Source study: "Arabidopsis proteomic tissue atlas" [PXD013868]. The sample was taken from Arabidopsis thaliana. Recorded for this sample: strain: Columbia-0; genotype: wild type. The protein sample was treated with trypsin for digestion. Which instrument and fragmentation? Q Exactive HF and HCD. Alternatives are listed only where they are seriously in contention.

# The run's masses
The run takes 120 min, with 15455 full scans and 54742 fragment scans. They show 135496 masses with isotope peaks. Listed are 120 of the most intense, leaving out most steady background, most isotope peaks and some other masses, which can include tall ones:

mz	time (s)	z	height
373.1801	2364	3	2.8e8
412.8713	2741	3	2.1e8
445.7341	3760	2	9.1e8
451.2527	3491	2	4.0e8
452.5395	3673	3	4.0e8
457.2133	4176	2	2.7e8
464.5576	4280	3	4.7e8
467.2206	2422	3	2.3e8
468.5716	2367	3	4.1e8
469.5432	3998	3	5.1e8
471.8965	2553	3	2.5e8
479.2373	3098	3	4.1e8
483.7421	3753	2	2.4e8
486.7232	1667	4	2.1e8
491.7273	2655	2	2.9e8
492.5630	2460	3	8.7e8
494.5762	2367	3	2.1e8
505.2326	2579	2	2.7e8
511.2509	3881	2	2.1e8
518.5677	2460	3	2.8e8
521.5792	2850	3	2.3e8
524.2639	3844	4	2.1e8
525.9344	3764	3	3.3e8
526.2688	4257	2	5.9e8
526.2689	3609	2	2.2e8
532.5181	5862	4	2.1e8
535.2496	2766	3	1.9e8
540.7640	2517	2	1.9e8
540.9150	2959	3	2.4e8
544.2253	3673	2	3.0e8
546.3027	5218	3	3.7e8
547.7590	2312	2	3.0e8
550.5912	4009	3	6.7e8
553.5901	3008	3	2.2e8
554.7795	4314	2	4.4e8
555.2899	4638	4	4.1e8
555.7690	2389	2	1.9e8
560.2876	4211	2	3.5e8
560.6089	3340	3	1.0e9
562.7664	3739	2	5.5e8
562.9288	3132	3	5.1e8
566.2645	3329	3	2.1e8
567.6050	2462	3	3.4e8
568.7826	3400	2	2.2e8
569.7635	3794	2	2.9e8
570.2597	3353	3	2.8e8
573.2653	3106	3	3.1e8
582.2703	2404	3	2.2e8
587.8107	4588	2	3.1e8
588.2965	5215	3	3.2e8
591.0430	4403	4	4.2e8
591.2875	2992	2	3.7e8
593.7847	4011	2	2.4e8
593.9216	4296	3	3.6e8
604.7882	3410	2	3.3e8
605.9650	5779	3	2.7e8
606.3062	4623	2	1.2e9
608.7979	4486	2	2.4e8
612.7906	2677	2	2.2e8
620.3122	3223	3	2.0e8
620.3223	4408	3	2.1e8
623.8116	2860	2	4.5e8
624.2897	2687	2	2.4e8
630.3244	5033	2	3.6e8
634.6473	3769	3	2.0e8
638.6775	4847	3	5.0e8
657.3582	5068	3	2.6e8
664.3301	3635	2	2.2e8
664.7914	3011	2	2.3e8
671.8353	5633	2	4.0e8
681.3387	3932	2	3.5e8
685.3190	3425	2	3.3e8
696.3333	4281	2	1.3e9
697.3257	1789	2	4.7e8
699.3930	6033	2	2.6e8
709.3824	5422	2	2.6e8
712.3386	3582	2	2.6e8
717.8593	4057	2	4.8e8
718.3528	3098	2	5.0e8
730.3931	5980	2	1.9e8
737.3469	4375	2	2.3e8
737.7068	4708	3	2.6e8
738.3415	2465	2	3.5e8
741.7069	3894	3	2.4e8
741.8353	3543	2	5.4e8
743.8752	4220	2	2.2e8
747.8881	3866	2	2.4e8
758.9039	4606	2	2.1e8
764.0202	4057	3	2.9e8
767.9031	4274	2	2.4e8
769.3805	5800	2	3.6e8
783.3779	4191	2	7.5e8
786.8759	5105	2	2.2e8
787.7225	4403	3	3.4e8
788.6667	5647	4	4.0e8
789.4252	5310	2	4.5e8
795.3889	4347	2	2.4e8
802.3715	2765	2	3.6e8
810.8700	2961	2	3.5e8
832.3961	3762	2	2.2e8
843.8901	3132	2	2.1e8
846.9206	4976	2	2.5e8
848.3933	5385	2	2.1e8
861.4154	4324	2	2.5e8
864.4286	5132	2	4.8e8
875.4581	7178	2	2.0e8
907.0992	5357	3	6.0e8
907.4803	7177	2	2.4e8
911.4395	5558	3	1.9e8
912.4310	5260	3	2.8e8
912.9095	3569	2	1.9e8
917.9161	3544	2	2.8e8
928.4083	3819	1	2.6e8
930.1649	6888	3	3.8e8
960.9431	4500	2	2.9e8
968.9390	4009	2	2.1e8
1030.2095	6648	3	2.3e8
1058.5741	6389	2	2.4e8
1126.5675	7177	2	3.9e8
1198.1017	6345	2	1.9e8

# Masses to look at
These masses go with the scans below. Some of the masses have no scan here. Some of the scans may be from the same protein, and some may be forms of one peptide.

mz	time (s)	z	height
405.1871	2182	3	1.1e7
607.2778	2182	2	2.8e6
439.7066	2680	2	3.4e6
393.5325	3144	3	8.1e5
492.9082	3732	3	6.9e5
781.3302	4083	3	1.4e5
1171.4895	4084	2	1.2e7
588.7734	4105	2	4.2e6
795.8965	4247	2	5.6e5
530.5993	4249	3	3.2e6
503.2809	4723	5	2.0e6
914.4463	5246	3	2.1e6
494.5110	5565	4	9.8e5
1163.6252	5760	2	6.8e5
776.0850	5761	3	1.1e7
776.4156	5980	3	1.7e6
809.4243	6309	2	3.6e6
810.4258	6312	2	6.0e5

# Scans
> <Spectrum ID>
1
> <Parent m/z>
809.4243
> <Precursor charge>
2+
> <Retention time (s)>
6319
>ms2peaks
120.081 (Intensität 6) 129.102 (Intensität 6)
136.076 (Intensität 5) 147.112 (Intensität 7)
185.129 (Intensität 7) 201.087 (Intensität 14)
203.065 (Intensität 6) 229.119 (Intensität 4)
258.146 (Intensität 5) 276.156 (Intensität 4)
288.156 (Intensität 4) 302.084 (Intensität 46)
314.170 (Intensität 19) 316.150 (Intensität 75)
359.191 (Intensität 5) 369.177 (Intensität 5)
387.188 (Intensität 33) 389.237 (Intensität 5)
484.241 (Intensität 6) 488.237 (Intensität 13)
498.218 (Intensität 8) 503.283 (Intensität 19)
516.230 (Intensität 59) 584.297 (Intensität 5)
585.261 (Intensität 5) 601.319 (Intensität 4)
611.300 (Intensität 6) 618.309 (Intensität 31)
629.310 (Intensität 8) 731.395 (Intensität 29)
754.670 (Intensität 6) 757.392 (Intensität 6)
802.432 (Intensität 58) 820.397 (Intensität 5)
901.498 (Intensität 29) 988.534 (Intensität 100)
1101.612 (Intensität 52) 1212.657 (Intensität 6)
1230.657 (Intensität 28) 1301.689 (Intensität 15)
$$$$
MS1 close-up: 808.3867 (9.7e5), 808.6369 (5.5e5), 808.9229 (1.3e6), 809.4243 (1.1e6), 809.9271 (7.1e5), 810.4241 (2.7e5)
Peaks accounted for: 147.112 y1 +K | 276.156 y2 +E | 389.237 y3 +L | 503.283 y4 +N | 618.309 y5 +D | 731.395 y6 +I | 802.432 y7 +A | 901.498 y8 +V | 988.534 y9 +S | 1101.612 y10 +I | 1230.657 y11 +E | 1301.689 y12 +A | 203.065 b2 +SD | 316.150 b3 +L | 387.188 b4 +A | 516.230 b5 +E | 629.310 b6 +I | 129.102 y1-18 | 258.146 y2-18 | 1212.657 y11-18 | 369.177 b4-18 | 498.218 b5-18 | 611.300 b6-18 | 288.156 a3 | 359.191 a4 | 488.237 a5 | 601.319 a6 | 185.129 int. LA | 201.087 int. AE | 229.119 int. DL | 314.170 int. LAE
Best match: SDLAEISVAIDNLEK picked at isotope +1 - high, 99%
From: Tubulin-folding cofactor C (TFCC, Q9SMR2)

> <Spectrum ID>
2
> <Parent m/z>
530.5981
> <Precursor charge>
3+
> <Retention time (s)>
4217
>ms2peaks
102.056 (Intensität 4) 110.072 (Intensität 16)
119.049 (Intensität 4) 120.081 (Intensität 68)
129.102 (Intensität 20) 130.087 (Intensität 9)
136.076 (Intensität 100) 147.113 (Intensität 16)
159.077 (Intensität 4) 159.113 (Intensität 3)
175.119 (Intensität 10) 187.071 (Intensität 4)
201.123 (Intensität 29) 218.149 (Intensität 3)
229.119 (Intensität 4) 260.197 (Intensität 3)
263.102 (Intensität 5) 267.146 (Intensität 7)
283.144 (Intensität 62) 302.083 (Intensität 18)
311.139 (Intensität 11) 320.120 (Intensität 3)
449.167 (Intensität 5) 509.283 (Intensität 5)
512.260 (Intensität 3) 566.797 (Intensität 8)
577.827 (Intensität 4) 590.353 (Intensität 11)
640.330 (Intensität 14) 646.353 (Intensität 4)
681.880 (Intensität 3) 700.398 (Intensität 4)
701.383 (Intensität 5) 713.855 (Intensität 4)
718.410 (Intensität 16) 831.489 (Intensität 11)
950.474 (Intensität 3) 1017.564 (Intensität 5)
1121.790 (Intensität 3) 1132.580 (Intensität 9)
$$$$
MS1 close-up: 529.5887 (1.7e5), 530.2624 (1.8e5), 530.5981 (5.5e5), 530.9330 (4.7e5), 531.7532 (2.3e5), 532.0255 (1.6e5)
Peaks accounted for: 147.113 y1 +K | 260.197 y2 +I | 590.353 y5 +SDK | 718.410 y6 +Q | 831.489 y7 +I | 1017.564 y9 +GE | 509.283 y9(2+) | 1132.580 y10 +D | 566.797 y10(2+) | 640.330 y11(2+) +F | 311.139 b2 +YF | 129.102 y1-18 | 130.087 y1-17 | 700.398 y6-18 | 701.383 y6-17 | 283.144 a2 | 159.077 int. GE-28 | 187.071 int. GE | 263.102 int. FD | 449.167 int. FDGE | 102.056 E immonium | 120.081 F immonium | 136.076 Y immonium
Best match: YFFDGEIQSDKIK - high, 99%
From: Protein disulfide isomerase-like 1-4 (PDIL1-4, Q9FF55)

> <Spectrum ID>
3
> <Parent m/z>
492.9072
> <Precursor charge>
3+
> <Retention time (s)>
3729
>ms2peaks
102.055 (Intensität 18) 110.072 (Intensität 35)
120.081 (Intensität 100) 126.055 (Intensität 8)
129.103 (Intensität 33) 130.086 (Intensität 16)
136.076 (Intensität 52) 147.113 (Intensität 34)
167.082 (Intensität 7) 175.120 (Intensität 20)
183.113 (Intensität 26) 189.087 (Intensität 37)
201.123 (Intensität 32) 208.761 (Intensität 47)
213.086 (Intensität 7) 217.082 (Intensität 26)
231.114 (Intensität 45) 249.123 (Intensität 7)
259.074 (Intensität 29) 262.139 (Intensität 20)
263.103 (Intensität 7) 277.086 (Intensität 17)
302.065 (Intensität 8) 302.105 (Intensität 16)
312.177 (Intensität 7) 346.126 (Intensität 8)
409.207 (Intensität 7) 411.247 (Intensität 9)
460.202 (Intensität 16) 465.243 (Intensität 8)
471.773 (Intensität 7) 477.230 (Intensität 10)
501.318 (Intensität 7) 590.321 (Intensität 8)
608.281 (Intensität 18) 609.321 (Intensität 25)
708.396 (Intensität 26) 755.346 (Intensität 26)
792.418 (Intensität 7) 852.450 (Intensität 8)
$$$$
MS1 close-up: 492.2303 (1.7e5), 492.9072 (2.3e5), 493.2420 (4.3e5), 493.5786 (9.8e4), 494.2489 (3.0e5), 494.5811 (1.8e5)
Peaks accounted for: 147.113 y1 +K | 262.139 y2 +D | 477.230 y4 +QS | 590.321 y5 +I | 608.281 b10(2+) | 129.103 y1-18 | 130.086 y1-17 | 460.202 y4-17 | 102.055 E immonium | 120.081 F immonium | 136.076 Y immonium
Best match: KYFFDGEIQSDK - low, 60%
From: Protein disulfide isomerase-like 1-4 (PDIL1-4, Q9FF55), if the peptide is right

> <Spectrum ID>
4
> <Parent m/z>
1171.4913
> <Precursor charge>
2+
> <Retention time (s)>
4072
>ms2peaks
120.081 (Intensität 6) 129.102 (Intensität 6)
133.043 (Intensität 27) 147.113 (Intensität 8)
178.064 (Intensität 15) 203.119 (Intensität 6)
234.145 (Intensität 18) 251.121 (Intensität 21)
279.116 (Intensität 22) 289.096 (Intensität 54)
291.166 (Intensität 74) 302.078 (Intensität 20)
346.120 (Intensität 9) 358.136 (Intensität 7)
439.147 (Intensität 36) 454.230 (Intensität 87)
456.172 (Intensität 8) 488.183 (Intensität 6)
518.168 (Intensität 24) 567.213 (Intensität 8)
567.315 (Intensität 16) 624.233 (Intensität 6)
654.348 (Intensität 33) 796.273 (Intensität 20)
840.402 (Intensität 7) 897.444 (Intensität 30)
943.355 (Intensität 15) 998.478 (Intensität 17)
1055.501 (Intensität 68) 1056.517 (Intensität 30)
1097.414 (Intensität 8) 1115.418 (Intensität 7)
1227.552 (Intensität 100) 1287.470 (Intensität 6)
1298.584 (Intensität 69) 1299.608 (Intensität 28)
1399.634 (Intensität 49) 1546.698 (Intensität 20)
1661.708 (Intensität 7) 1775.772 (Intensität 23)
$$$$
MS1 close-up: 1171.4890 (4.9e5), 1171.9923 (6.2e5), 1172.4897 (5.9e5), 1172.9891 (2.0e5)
Peaks accounted for: 147.113 y1 +K | 234.145 y2 +S | 291.166 y3 +G | 454.230 y4 +Y | 567.315 y5 +I | 654.348 y6 +S | 840.402 y8 +GE | 897.444 y9 +G | 998.478 y10 +T | 1055.501 y11 +G | 1227.552 y13 +GN[Deamidated] | 1298.584 y14 +A | 1399.634 y15 +T | 1546.698 y16 +F | 1661.708 y17 +D | 1775.772 y19 +GG | 279.116 b2 +FM | 439.147 b3 +C[Carbamidomethyl] | 567.213 b4 +Q | 624.233 b5 +G | 796.273 b7 +GD | 943.355 b8 +F | 1115.418 b10 +TA | 1287.470 b12 +GN[Deamidated] | 129.102 y1-18 | 1097.414 b10-18 | 251.121 a2 | 289.096 int. C[Carbamidomethyl]Q | 346.120 int. C[Carbamidomethyl]QG | 358.136 int. QGGD | 120.081 F immonium | 133.043 C(cam) immonium
Best match: FMC[Carbamidomethyl]QGGDFTAGN[Deamidated]GTGGESIYGSK - high, 98%
From: Peptidyl-prolyl cis-trans isomerase CYP18-3 (CYP18-3, P34790) (or a close relative)

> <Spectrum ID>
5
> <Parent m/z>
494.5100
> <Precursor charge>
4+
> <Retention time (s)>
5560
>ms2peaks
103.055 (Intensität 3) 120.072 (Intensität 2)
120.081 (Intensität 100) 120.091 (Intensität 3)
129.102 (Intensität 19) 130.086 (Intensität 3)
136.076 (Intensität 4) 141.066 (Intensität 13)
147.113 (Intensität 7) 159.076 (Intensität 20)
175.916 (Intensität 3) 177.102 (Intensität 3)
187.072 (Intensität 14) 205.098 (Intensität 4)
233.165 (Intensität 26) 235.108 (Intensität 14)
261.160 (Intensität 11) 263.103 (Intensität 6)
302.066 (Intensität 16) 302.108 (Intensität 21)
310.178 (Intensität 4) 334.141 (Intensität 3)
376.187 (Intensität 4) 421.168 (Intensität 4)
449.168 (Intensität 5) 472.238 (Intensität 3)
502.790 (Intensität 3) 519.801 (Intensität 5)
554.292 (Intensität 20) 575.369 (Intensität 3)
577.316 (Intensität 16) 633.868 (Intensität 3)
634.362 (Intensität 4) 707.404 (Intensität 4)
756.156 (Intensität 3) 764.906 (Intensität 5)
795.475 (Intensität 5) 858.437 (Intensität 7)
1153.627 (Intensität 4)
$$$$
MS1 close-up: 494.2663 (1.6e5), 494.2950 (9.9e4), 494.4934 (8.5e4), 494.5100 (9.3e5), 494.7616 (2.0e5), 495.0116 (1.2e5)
Peaks accounted for: 147.113 y1 +K | 310.178 y2 +Y | 554.292 y4 +PF | 795.475 y6 +LK | 519.801 y8(2+) +DK | 1153.627 y9 +N[Deamidated] | 577.316 y9(2+) | 633.868 y10(2+) +L | 707.404 y11(2+) +F | 764.906 y12(2+) +D | 261.160 b2 +IF | 129.102 y1-18 | 130.086 y1-17 | 233.165 a2 | 159.076 int. GE-28 | 177.102 int. FG-28 | 187.072 int. GE | 205.098 int. FG | 235.108 int. DF-28 | 263.103 int. DF | 334.141 int. FGE | 376.187 int. DFL | 449.168 int. FGED | 472.238 int. LN[Deamidated]DK | 120.081 F immonium | 136.076 Y immonium
Best match: IFGEDFLN[Deamidated]DKLKPFYK - high, 99%
From: Protein disulfide isomerase-like 1-4 (PDIL1-4, Q9FF55)

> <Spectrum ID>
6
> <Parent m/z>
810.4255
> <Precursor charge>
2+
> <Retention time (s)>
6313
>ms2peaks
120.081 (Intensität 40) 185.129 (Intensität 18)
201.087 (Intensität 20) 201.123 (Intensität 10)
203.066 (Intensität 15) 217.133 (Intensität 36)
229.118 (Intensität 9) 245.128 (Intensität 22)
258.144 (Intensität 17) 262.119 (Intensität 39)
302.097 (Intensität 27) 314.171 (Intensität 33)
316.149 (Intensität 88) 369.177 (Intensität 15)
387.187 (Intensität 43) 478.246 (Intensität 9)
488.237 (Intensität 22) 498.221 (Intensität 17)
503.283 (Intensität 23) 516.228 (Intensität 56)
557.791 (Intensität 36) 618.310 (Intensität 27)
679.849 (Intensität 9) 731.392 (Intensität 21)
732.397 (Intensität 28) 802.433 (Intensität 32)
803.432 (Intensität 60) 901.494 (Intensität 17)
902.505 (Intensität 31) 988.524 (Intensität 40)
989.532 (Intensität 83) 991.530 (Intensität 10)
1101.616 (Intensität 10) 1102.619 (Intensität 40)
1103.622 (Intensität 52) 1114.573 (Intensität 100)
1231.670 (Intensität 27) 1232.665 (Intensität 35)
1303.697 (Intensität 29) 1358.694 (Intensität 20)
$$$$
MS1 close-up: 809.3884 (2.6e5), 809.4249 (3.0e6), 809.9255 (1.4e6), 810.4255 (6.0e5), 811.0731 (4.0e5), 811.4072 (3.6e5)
Peaks accounted for: 503.283 y4 | 618.310 y5 +D | 731.392 y6 +I | 802.433 y7 +A | 901.494 y8 +V | 988.524 y9 +S | 1101.616 y10 +I | 203.066 b2 +SD | 316.149 b3 +L | 387.187 b4 +A | 516.228 b5 +E | 1114.573 b11 | 258.144 y2-18 | 369.177 b4-18 | 498.221 b5-18 | 488.237 a5 | 185.129 int. LA | 201.087 int. AE | 201.123 int. IS | 229.118 int. DL | 314.171 int. LAE | 732.397 y6 13C | 803.432 y7 13C | 902.505 y8 13C | 989.532 y9 13C | 1102.619 y10 13C | 1103.622 y10 13C2
Best match: SDLAEISVAIDNLEK picked at isotope +3 - high, 99%
From: Tubulin-folding cofactor C (TFCC, Q9SMR2)

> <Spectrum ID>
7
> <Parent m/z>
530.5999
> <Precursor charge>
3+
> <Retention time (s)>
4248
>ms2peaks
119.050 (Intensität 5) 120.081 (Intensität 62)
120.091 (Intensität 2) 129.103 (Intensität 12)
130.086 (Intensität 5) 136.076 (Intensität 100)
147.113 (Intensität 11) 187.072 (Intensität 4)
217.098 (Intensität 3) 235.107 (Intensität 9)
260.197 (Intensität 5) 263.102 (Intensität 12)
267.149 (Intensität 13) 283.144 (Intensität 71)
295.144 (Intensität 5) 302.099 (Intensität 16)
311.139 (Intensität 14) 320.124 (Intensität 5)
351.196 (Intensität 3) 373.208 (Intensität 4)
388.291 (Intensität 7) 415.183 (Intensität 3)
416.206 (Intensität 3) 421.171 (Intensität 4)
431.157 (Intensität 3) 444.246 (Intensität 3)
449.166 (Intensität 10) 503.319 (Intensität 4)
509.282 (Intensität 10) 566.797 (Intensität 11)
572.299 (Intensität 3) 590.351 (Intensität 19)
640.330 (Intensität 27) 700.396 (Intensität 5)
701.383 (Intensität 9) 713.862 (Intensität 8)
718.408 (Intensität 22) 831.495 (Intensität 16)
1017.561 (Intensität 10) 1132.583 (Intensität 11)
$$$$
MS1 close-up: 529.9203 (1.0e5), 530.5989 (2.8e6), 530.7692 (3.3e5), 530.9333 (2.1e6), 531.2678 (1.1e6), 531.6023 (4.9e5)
Same precursor as scan 2. Shared peaks include that scan's y5, y6, y7, y9, y9(2+), y10, y10(2+) and y11(2+).
Peaks accounted for: 147.113 y1 +K | 260.197 y2 +I | 388.291 y3 +K | 503.319 y4 +D | 590.351 y5 +S | 718.408 y6 +Q | 831.495 y7 +I | 1017.561 y9 +GE | 509.282 y9(2+) | 1132.583 y10 +D | 566.797 y10(2+) | 640.330 y11(2+) +F | 713.862 y12(2+) +F | 311.139 b2 +YF | 129.103 y1-18 | 130.086 y1-17 | 700.396 y6-18 | 701.383 y6-17 | 351.196 y6-17(2+) | 283.144 a2 | 187.072 int. GE | 235.107 int. FD-28 | 263.102 int. FD | 267.149 int. FF-28 | 295.144 int. FF | 302.099 int. DGE | 320.124 int. FDG | 415.183 int. DGEI | 444.246 int. SDKI | 449.166 int. FDGE | 120.081 F immonium | 136.076 Y immonium
Best match: YFFDGEIQSDKIK - high, 99%
From: Protein disulfide isomerase-like 1-4 (PDIL1-4, Q9FF55)

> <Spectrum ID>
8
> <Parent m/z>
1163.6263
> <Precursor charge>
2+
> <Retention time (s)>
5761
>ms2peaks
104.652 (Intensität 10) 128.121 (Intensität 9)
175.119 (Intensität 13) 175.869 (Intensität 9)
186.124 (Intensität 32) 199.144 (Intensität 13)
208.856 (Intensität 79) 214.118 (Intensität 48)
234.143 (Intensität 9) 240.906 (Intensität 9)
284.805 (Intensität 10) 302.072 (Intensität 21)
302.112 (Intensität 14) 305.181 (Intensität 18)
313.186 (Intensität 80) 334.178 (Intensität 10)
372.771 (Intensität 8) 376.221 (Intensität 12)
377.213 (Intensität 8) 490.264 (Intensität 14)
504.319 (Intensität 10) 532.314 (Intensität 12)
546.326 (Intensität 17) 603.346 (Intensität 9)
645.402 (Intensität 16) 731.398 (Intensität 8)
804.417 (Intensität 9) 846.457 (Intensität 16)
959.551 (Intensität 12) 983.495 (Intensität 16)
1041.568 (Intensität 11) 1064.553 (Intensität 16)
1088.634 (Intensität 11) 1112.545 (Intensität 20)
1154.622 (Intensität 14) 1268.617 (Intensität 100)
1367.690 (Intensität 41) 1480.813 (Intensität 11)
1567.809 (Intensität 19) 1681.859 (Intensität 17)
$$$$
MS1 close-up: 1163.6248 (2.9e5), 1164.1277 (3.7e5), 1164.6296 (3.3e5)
Peaks accounted for: 234.143 y2 +SK | 305.181 y3 +A | 376.221 y4 +A | 490.264 y5 +N | 603.346 y6 +L | 731.398 y7 +Q | 983.495 y9 +HD | 1112.545 y10 +E | 1268.617 y12 +GV | 1367.690 y13 +V | 1567.809 y15 +SL | 1681.859 y16 +N | 1064.553 y20(2+) | 199.144 b2 +VV | 532.314 b5 +LGY | 645.402 b6 +L | 846.457 b8 +NS | 959.551 b9 +L | 1480.813 b14 | 504.319 a5 | 1154.622 precursor-18(2+) | 334.178 int. LGY
Best match: VVLGYLNSLVGVEHDQLNAASK - high, 99%
From: Protein disulfide isomerase-like 1-4 (PDIL1-4, Q9FF55)

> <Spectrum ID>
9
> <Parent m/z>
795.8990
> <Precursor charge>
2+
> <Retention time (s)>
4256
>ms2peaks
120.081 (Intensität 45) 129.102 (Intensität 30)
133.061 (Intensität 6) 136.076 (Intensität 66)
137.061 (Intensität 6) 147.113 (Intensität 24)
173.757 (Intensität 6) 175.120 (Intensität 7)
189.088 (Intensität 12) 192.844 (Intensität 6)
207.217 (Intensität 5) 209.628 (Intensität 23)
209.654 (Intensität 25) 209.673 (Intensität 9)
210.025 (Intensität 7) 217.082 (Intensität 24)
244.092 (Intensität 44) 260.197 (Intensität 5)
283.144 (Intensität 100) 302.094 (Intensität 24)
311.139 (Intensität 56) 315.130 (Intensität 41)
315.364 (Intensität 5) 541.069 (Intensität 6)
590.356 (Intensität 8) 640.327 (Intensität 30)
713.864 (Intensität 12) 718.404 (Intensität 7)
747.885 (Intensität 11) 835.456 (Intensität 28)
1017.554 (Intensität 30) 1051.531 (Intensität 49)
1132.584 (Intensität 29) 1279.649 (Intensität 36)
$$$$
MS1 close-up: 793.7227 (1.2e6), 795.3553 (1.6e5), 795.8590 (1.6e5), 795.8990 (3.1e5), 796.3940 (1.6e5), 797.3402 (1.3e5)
Peaks accounted for: 147.113 y1 +K | 260.197 y2 +I | 590.356 y5 +SDK | 718.404 y6 +Q | 1017.554 y9 +GEI | 1132.584 y10 +D | 1279.649 y11 +F | 640.327 y11(2+) | 713.864 y12(2+) +F | 311.139 b2 +YF | 129.102 y1-18 | 283.144 a2 | 120.081 F immonium | 136.076 Y immonium
Best match: YFFDGEIQSDKIK picked at isotope +1 - high, 99%
From: Protein disulfide isomerase-like 1-4 (PDIL1-4, Q9FF55)

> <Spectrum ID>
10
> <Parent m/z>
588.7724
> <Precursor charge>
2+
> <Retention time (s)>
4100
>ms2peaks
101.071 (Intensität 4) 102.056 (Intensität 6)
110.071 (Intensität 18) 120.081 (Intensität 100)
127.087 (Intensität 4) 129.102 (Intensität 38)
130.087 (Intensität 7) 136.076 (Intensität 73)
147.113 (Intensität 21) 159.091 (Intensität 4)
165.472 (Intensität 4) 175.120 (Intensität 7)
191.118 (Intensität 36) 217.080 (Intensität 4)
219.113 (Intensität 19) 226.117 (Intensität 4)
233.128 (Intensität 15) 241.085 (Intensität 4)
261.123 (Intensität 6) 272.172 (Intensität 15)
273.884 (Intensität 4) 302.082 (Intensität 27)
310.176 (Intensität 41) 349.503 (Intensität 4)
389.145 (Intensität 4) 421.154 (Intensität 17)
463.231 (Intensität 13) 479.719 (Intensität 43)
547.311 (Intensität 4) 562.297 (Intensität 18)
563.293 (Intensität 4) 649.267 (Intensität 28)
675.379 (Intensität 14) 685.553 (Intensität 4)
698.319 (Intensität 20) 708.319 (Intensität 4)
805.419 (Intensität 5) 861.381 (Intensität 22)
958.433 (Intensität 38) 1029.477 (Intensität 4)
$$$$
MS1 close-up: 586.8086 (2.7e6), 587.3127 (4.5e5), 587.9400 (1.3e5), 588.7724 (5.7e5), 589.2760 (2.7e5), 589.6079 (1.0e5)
Peaks accounted for: 147.113 y1 +K | 310.176 y2 +Y | 698.319 y5 +C[Carbamidomethyl]LD | 861.381 y6 +Y | 958.433 y7 +P | 479.719 y7(2+) | 1029.477 y8 +A | 219.113 b2 +FA | 129.102 y1-18 | 130.087 y1-17 | 191.118 a2 | 233.128 int. PY-28 | 261.123 int. PY | 421.154 int. PYC[Carbamidomethyl] | 649.267 int. PYC[Carbamidomethyl]LD | 120.081 F immonium | 136.076 Y immonium
Best match: FAPYC[Carbamidomethyl]LDYK - high, 99%
From: Tubulin-folding cofactor C (TFCC, Q9SMR2)

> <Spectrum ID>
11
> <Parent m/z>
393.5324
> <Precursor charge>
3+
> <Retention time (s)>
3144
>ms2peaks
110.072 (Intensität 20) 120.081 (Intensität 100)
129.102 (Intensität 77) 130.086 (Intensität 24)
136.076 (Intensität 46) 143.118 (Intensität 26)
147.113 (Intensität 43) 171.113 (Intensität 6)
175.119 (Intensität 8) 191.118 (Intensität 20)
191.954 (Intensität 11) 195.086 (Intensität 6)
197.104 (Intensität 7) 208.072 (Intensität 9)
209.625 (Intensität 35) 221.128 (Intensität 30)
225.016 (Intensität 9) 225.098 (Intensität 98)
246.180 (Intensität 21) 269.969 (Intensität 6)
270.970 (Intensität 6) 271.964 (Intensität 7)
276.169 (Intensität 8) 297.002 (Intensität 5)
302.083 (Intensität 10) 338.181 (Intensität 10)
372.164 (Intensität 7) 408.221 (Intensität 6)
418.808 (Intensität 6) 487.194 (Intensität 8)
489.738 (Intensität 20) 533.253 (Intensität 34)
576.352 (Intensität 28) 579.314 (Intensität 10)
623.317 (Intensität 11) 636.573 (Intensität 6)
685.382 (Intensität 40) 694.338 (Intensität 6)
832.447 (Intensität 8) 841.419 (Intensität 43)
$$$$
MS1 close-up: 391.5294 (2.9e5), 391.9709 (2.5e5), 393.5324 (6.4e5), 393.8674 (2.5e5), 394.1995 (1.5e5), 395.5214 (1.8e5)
Peaks accounted for: 147.113 y1 +K | 246.180 y2 +V | 579.314 y5 +GEF | 694.338 y6 +D | 841.419 y7 +F | 489.738 y8(2+) +H | 533.253 y9(2+) +S | 338.181 b3 +ISH | 129.102 y1-18 | 130.086 y1-17 | 372.164 int. SHF | 487.194 int. SHFD | 110.072 H immonium | 120.081 F immonium
Best match: ISHFDGEFVK - high, 99%
From: Protein disulfide isomerase-like 1-4 (PDIL1-4, Q9FF55)

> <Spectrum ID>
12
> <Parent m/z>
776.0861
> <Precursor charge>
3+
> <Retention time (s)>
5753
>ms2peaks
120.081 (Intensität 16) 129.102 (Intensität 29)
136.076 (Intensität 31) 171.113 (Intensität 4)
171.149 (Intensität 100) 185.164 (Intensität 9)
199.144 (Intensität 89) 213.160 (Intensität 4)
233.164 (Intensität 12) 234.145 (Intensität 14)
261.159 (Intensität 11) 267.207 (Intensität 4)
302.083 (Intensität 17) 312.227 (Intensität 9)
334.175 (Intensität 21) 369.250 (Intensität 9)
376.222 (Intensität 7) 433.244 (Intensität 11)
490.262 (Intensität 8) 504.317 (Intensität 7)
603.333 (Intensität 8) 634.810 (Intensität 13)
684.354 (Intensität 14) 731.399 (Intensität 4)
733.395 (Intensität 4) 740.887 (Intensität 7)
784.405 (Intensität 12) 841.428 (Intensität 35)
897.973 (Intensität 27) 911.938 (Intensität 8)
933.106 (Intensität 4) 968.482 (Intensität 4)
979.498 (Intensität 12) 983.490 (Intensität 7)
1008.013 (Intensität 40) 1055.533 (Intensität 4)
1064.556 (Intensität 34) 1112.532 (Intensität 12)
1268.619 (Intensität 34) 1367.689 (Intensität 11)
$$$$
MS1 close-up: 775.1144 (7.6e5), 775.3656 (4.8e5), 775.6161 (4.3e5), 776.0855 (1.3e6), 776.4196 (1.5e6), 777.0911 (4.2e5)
The same neutral mass as scan 8, in a different charge state and at about the same time. Shared peaks include scan 8's y4, y5, y7, y9, y10, y12, y13 and y20(2+).
Peaks accounted for: 234.145 y2 +SK | 376.222 y4 +AA | 490.262 y5 +N | 731.399 y7 +QL | 983.490 y9 +HD | 1112.532 y10 +E | 1268.619 y12 +GV | 634.810 y12(2+) | 1367.689 y13 +V | 684.354 y13(2+) | 740.887 y14(2+) +L | 784.405 y15(2+) +S | 841.428 y16(2+) +N | 897.973 y17(2+) +L | 979.498 y18(2+) +Y | 1008.013 y19(2+) +G | 1064.556 y20(2+) +L | 199.144 b2 +VV | 312.227 b3 +L | 369.250 b4 +G | 129.102 y1-18 | 171.149 a2 | 171.113 int. LG | 185.164 int. VL-28 | 213.160 int. VL | 334.175 int. LGY | 433.244 int. VLGY | 136.076 Y immonium
Best match: VVLGYLNSLVGVEHDQLNAASK - high, 99%
From: Protein disulfide isomerase-like 1-4 (PDIL1-4, Q9FF55)

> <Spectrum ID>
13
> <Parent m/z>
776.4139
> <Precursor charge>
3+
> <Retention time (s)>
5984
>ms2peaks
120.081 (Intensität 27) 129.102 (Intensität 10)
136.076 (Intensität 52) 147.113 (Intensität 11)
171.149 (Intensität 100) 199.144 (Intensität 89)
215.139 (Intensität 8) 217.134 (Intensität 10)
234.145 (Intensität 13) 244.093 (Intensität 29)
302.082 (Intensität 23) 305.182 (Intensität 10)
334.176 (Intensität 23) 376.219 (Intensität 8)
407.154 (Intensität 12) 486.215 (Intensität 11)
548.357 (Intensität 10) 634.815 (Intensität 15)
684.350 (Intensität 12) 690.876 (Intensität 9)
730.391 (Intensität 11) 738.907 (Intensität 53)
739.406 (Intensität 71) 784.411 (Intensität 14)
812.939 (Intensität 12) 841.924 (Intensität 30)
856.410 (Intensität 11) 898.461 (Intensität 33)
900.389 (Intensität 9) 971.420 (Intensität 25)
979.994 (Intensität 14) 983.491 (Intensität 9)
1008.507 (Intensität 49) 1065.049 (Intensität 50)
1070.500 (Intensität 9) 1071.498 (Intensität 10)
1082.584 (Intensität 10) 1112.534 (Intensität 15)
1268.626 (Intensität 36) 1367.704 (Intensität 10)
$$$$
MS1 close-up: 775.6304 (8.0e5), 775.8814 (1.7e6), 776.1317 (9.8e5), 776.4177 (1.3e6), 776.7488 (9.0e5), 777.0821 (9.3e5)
Against scan 8, the neutral mass is about 0.98 Da heavier. Shared peaks include that scan's b2, y2, y3, y4, y9, y10, y12 and y13. Shifted by that mass, divided by the ion's charge: scan 8's y20(2+) to 1065.049.
Peaks accounted for: 147.113 y1 +K | 234.145 y2 +S | 305.182 y3 +A | 376.219 y4 +A | 983.491 y9 | 1112.534 y10 +E | 1268.626 y12 +GV | 634.815 y12(2+) | 1367.704 y13 +V | 684.350 y13(2+) | 784.411 y15(2+) +SL | 841.924 y16(2+) +N[Deamidated] | 898.461 y17(2+) +L | 979.994 y18(2+) +Y | 1008.507 y19(2+) +G | 1065.049 y20(2+) +L | 199.144 b2 +VV | 129.102 y1-18 | 171.149 a2 | 244.093 int. DQ | 334.176 int. LGY | 136.076 Y immonium
Best match: VVLGYLN[Deamidated]SLVGVEHDQLNAASK - high, 99%
From: Protein disulfide isomerase-like 1-4 (PDIL1-4, Q9FF55)

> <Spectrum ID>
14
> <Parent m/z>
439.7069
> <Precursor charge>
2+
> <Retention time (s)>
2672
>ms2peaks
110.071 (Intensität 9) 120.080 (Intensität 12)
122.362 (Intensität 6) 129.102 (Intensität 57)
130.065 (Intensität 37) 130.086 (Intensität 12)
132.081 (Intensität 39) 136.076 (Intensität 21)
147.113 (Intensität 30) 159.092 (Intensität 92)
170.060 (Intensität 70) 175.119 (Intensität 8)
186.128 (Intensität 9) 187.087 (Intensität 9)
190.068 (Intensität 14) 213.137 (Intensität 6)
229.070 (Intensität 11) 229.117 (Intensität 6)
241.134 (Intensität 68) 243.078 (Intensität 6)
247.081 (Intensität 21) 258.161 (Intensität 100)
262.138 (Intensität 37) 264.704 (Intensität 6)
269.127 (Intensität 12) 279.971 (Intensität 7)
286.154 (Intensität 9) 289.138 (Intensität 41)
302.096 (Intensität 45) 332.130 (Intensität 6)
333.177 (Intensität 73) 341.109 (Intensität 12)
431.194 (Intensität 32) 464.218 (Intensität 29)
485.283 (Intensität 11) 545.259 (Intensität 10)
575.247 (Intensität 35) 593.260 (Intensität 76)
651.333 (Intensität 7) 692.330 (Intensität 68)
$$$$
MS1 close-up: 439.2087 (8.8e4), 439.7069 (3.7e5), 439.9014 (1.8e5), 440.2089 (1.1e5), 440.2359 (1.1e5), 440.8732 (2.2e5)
Peaks accounted for: 147.113 y1 +K | 262.138 y2 +D | 333.177 y3 +A | 464.218 y4 +M | 593.260 y5 +E | 692.330 y6 +V | 286.154 b2 +WV | 129.102 y1-18 | 130.086 y1-17 | 575.247 y5-18 | 258.161 a2 | 431.194 precursor-17(2+) | 229.117 int. VE | 332.130 int. EMA | 159.092 W immonium
Best match: WVEMADK - high, 99%
From: PROP1-like PPR domain-containing protein (At1g19520, A0A654ECT9)

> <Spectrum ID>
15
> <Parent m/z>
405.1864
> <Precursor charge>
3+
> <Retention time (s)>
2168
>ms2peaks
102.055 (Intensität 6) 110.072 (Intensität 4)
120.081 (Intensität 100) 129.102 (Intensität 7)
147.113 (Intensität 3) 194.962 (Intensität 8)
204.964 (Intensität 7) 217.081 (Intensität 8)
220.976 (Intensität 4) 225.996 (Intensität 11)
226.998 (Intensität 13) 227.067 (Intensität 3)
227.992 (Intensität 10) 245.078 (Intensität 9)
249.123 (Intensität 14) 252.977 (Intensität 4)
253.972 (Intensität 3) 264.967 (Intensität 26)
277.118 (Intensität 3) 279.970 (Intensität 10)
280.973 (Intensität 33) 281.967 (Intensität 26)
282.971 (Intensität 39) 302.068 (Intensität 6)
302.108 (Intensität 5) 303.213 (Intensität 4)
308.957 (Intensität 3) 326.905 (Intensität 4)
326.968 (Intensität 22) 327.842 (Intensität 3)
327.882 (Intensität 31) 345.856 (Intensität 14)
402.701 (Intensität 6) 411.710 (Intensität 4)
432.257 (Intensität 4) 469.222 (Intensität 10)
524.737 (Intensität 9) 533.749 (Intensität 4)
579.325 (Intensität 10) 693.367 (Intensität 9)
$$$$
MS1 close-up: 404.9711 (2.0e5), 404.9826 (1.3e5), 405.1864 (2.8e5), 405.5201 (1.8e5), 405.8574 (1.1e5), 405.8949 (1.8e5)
Peaks accounted for: 147.113 y1 +K | 303.213 y2 +R | 432.257 y3 +E | 579.325 y4 +F | 693.367 y5 +N | 411.710 y6(2+) +E | 469.222 y7(2+) +D | 533.749 y8(2+) +E | 277.118 b2 +FE | 129.102 y1-18 | 402.701 y6-18(2+) | 524.737 y8-18(2+) | 249.123 a2 | 102.055 E immonium | 120.081 F immonium
Best match: FEDENFERK - high, 99%
From: Peptidyl-prolyl cis-trans isomerase CYP18-3 (CYP18-3, P34790) (or a close relative)

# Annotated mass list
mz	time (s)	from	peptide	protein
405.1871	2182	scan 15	FEDENFERK	CYP18-3 (or a close relative)
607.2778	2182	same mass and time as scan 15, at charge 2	FEDENFERK	CYP18-3 (or a close relative)
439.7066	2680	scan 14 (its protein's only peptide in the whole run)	WVEMADK	PROP1-like PPR domain-containing protein (A0A654ECT9) (rests on one peptide)
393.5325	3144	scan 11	ISHFDGEFVK	PDIL1-4
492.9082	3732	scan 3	KYFFDGEIQSDK (uncertain)	PDIL1-4, if the peptide is right
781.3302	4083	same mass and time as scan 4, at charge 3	FMC[Carbamidomethyl]QGGDFTAGN[Deamidated]GTGGESIYGSK	CYP18-3 (or a close relative)
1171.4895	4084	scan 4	FMC[Carbamidomethyl]QGGDFTAGN[Deamidated]GTGGESIYGSK	CYP18-3 (or a close relative)
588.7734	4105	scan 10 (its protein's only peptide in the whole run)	FAPYC[Carbamidomethyl]LDYK	TFCC (rests on one peptide)
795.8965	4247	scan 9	YFFDGEIQSDKIK picked at isotope +1	PDIL1-4
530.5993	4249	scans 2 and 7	YFFDGEIQSDKIK	PDIL1-4
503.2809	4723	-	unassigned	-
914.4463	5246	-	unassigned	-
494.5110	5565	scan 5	IFGEDFLN[Deamidated]DKLKPFYK	PDIL1-4
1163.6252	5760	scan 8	VVLGYLNSLVGVEHDQLNAASK	PDIL1-4
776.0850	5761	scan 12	VVLGYLNSLVGVEHDQLNAASK	PDIL1-4
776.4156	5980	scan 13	VVLGYLN[Deamidated]SLVGVEHDQLNAASK	PDIL1-4
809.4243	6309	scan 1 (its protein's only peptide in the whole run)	SDLAEISVAIDNLEK picked at isotope +1	TFCC (rests on one peptide)
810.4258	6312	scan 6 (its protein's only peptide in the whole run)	SDLAEISVAIDNLEK picked at isotope +3	TFCC (rests on one peptide)

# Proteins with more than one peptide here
- Scans 1, 6 and 10: 2 peptides of Tubulin-folding cofactor C (TFCC, Q9SMR2). These scans cover residues 88-102 and 284-292 of its 345 residues.
- Scans 2, 5, 7, 8, 9, 11, 12 and 13: 4 peptides of Protein disulfide isomerase-like 1-4 (PDIL1-4, Q9FF55). These scans cover residues 230-251, 291-300 and 403-431 of its 597 residues. Scan 3 may belong here too.
- Scans 4 and 15: 2 peptides of Peptidyl-prolyl cis-trans isomerase CYP18-3 (CYP18-3, P34790). These scans cover residues 67-98 of its 172 residues. Each could also come from a close relative.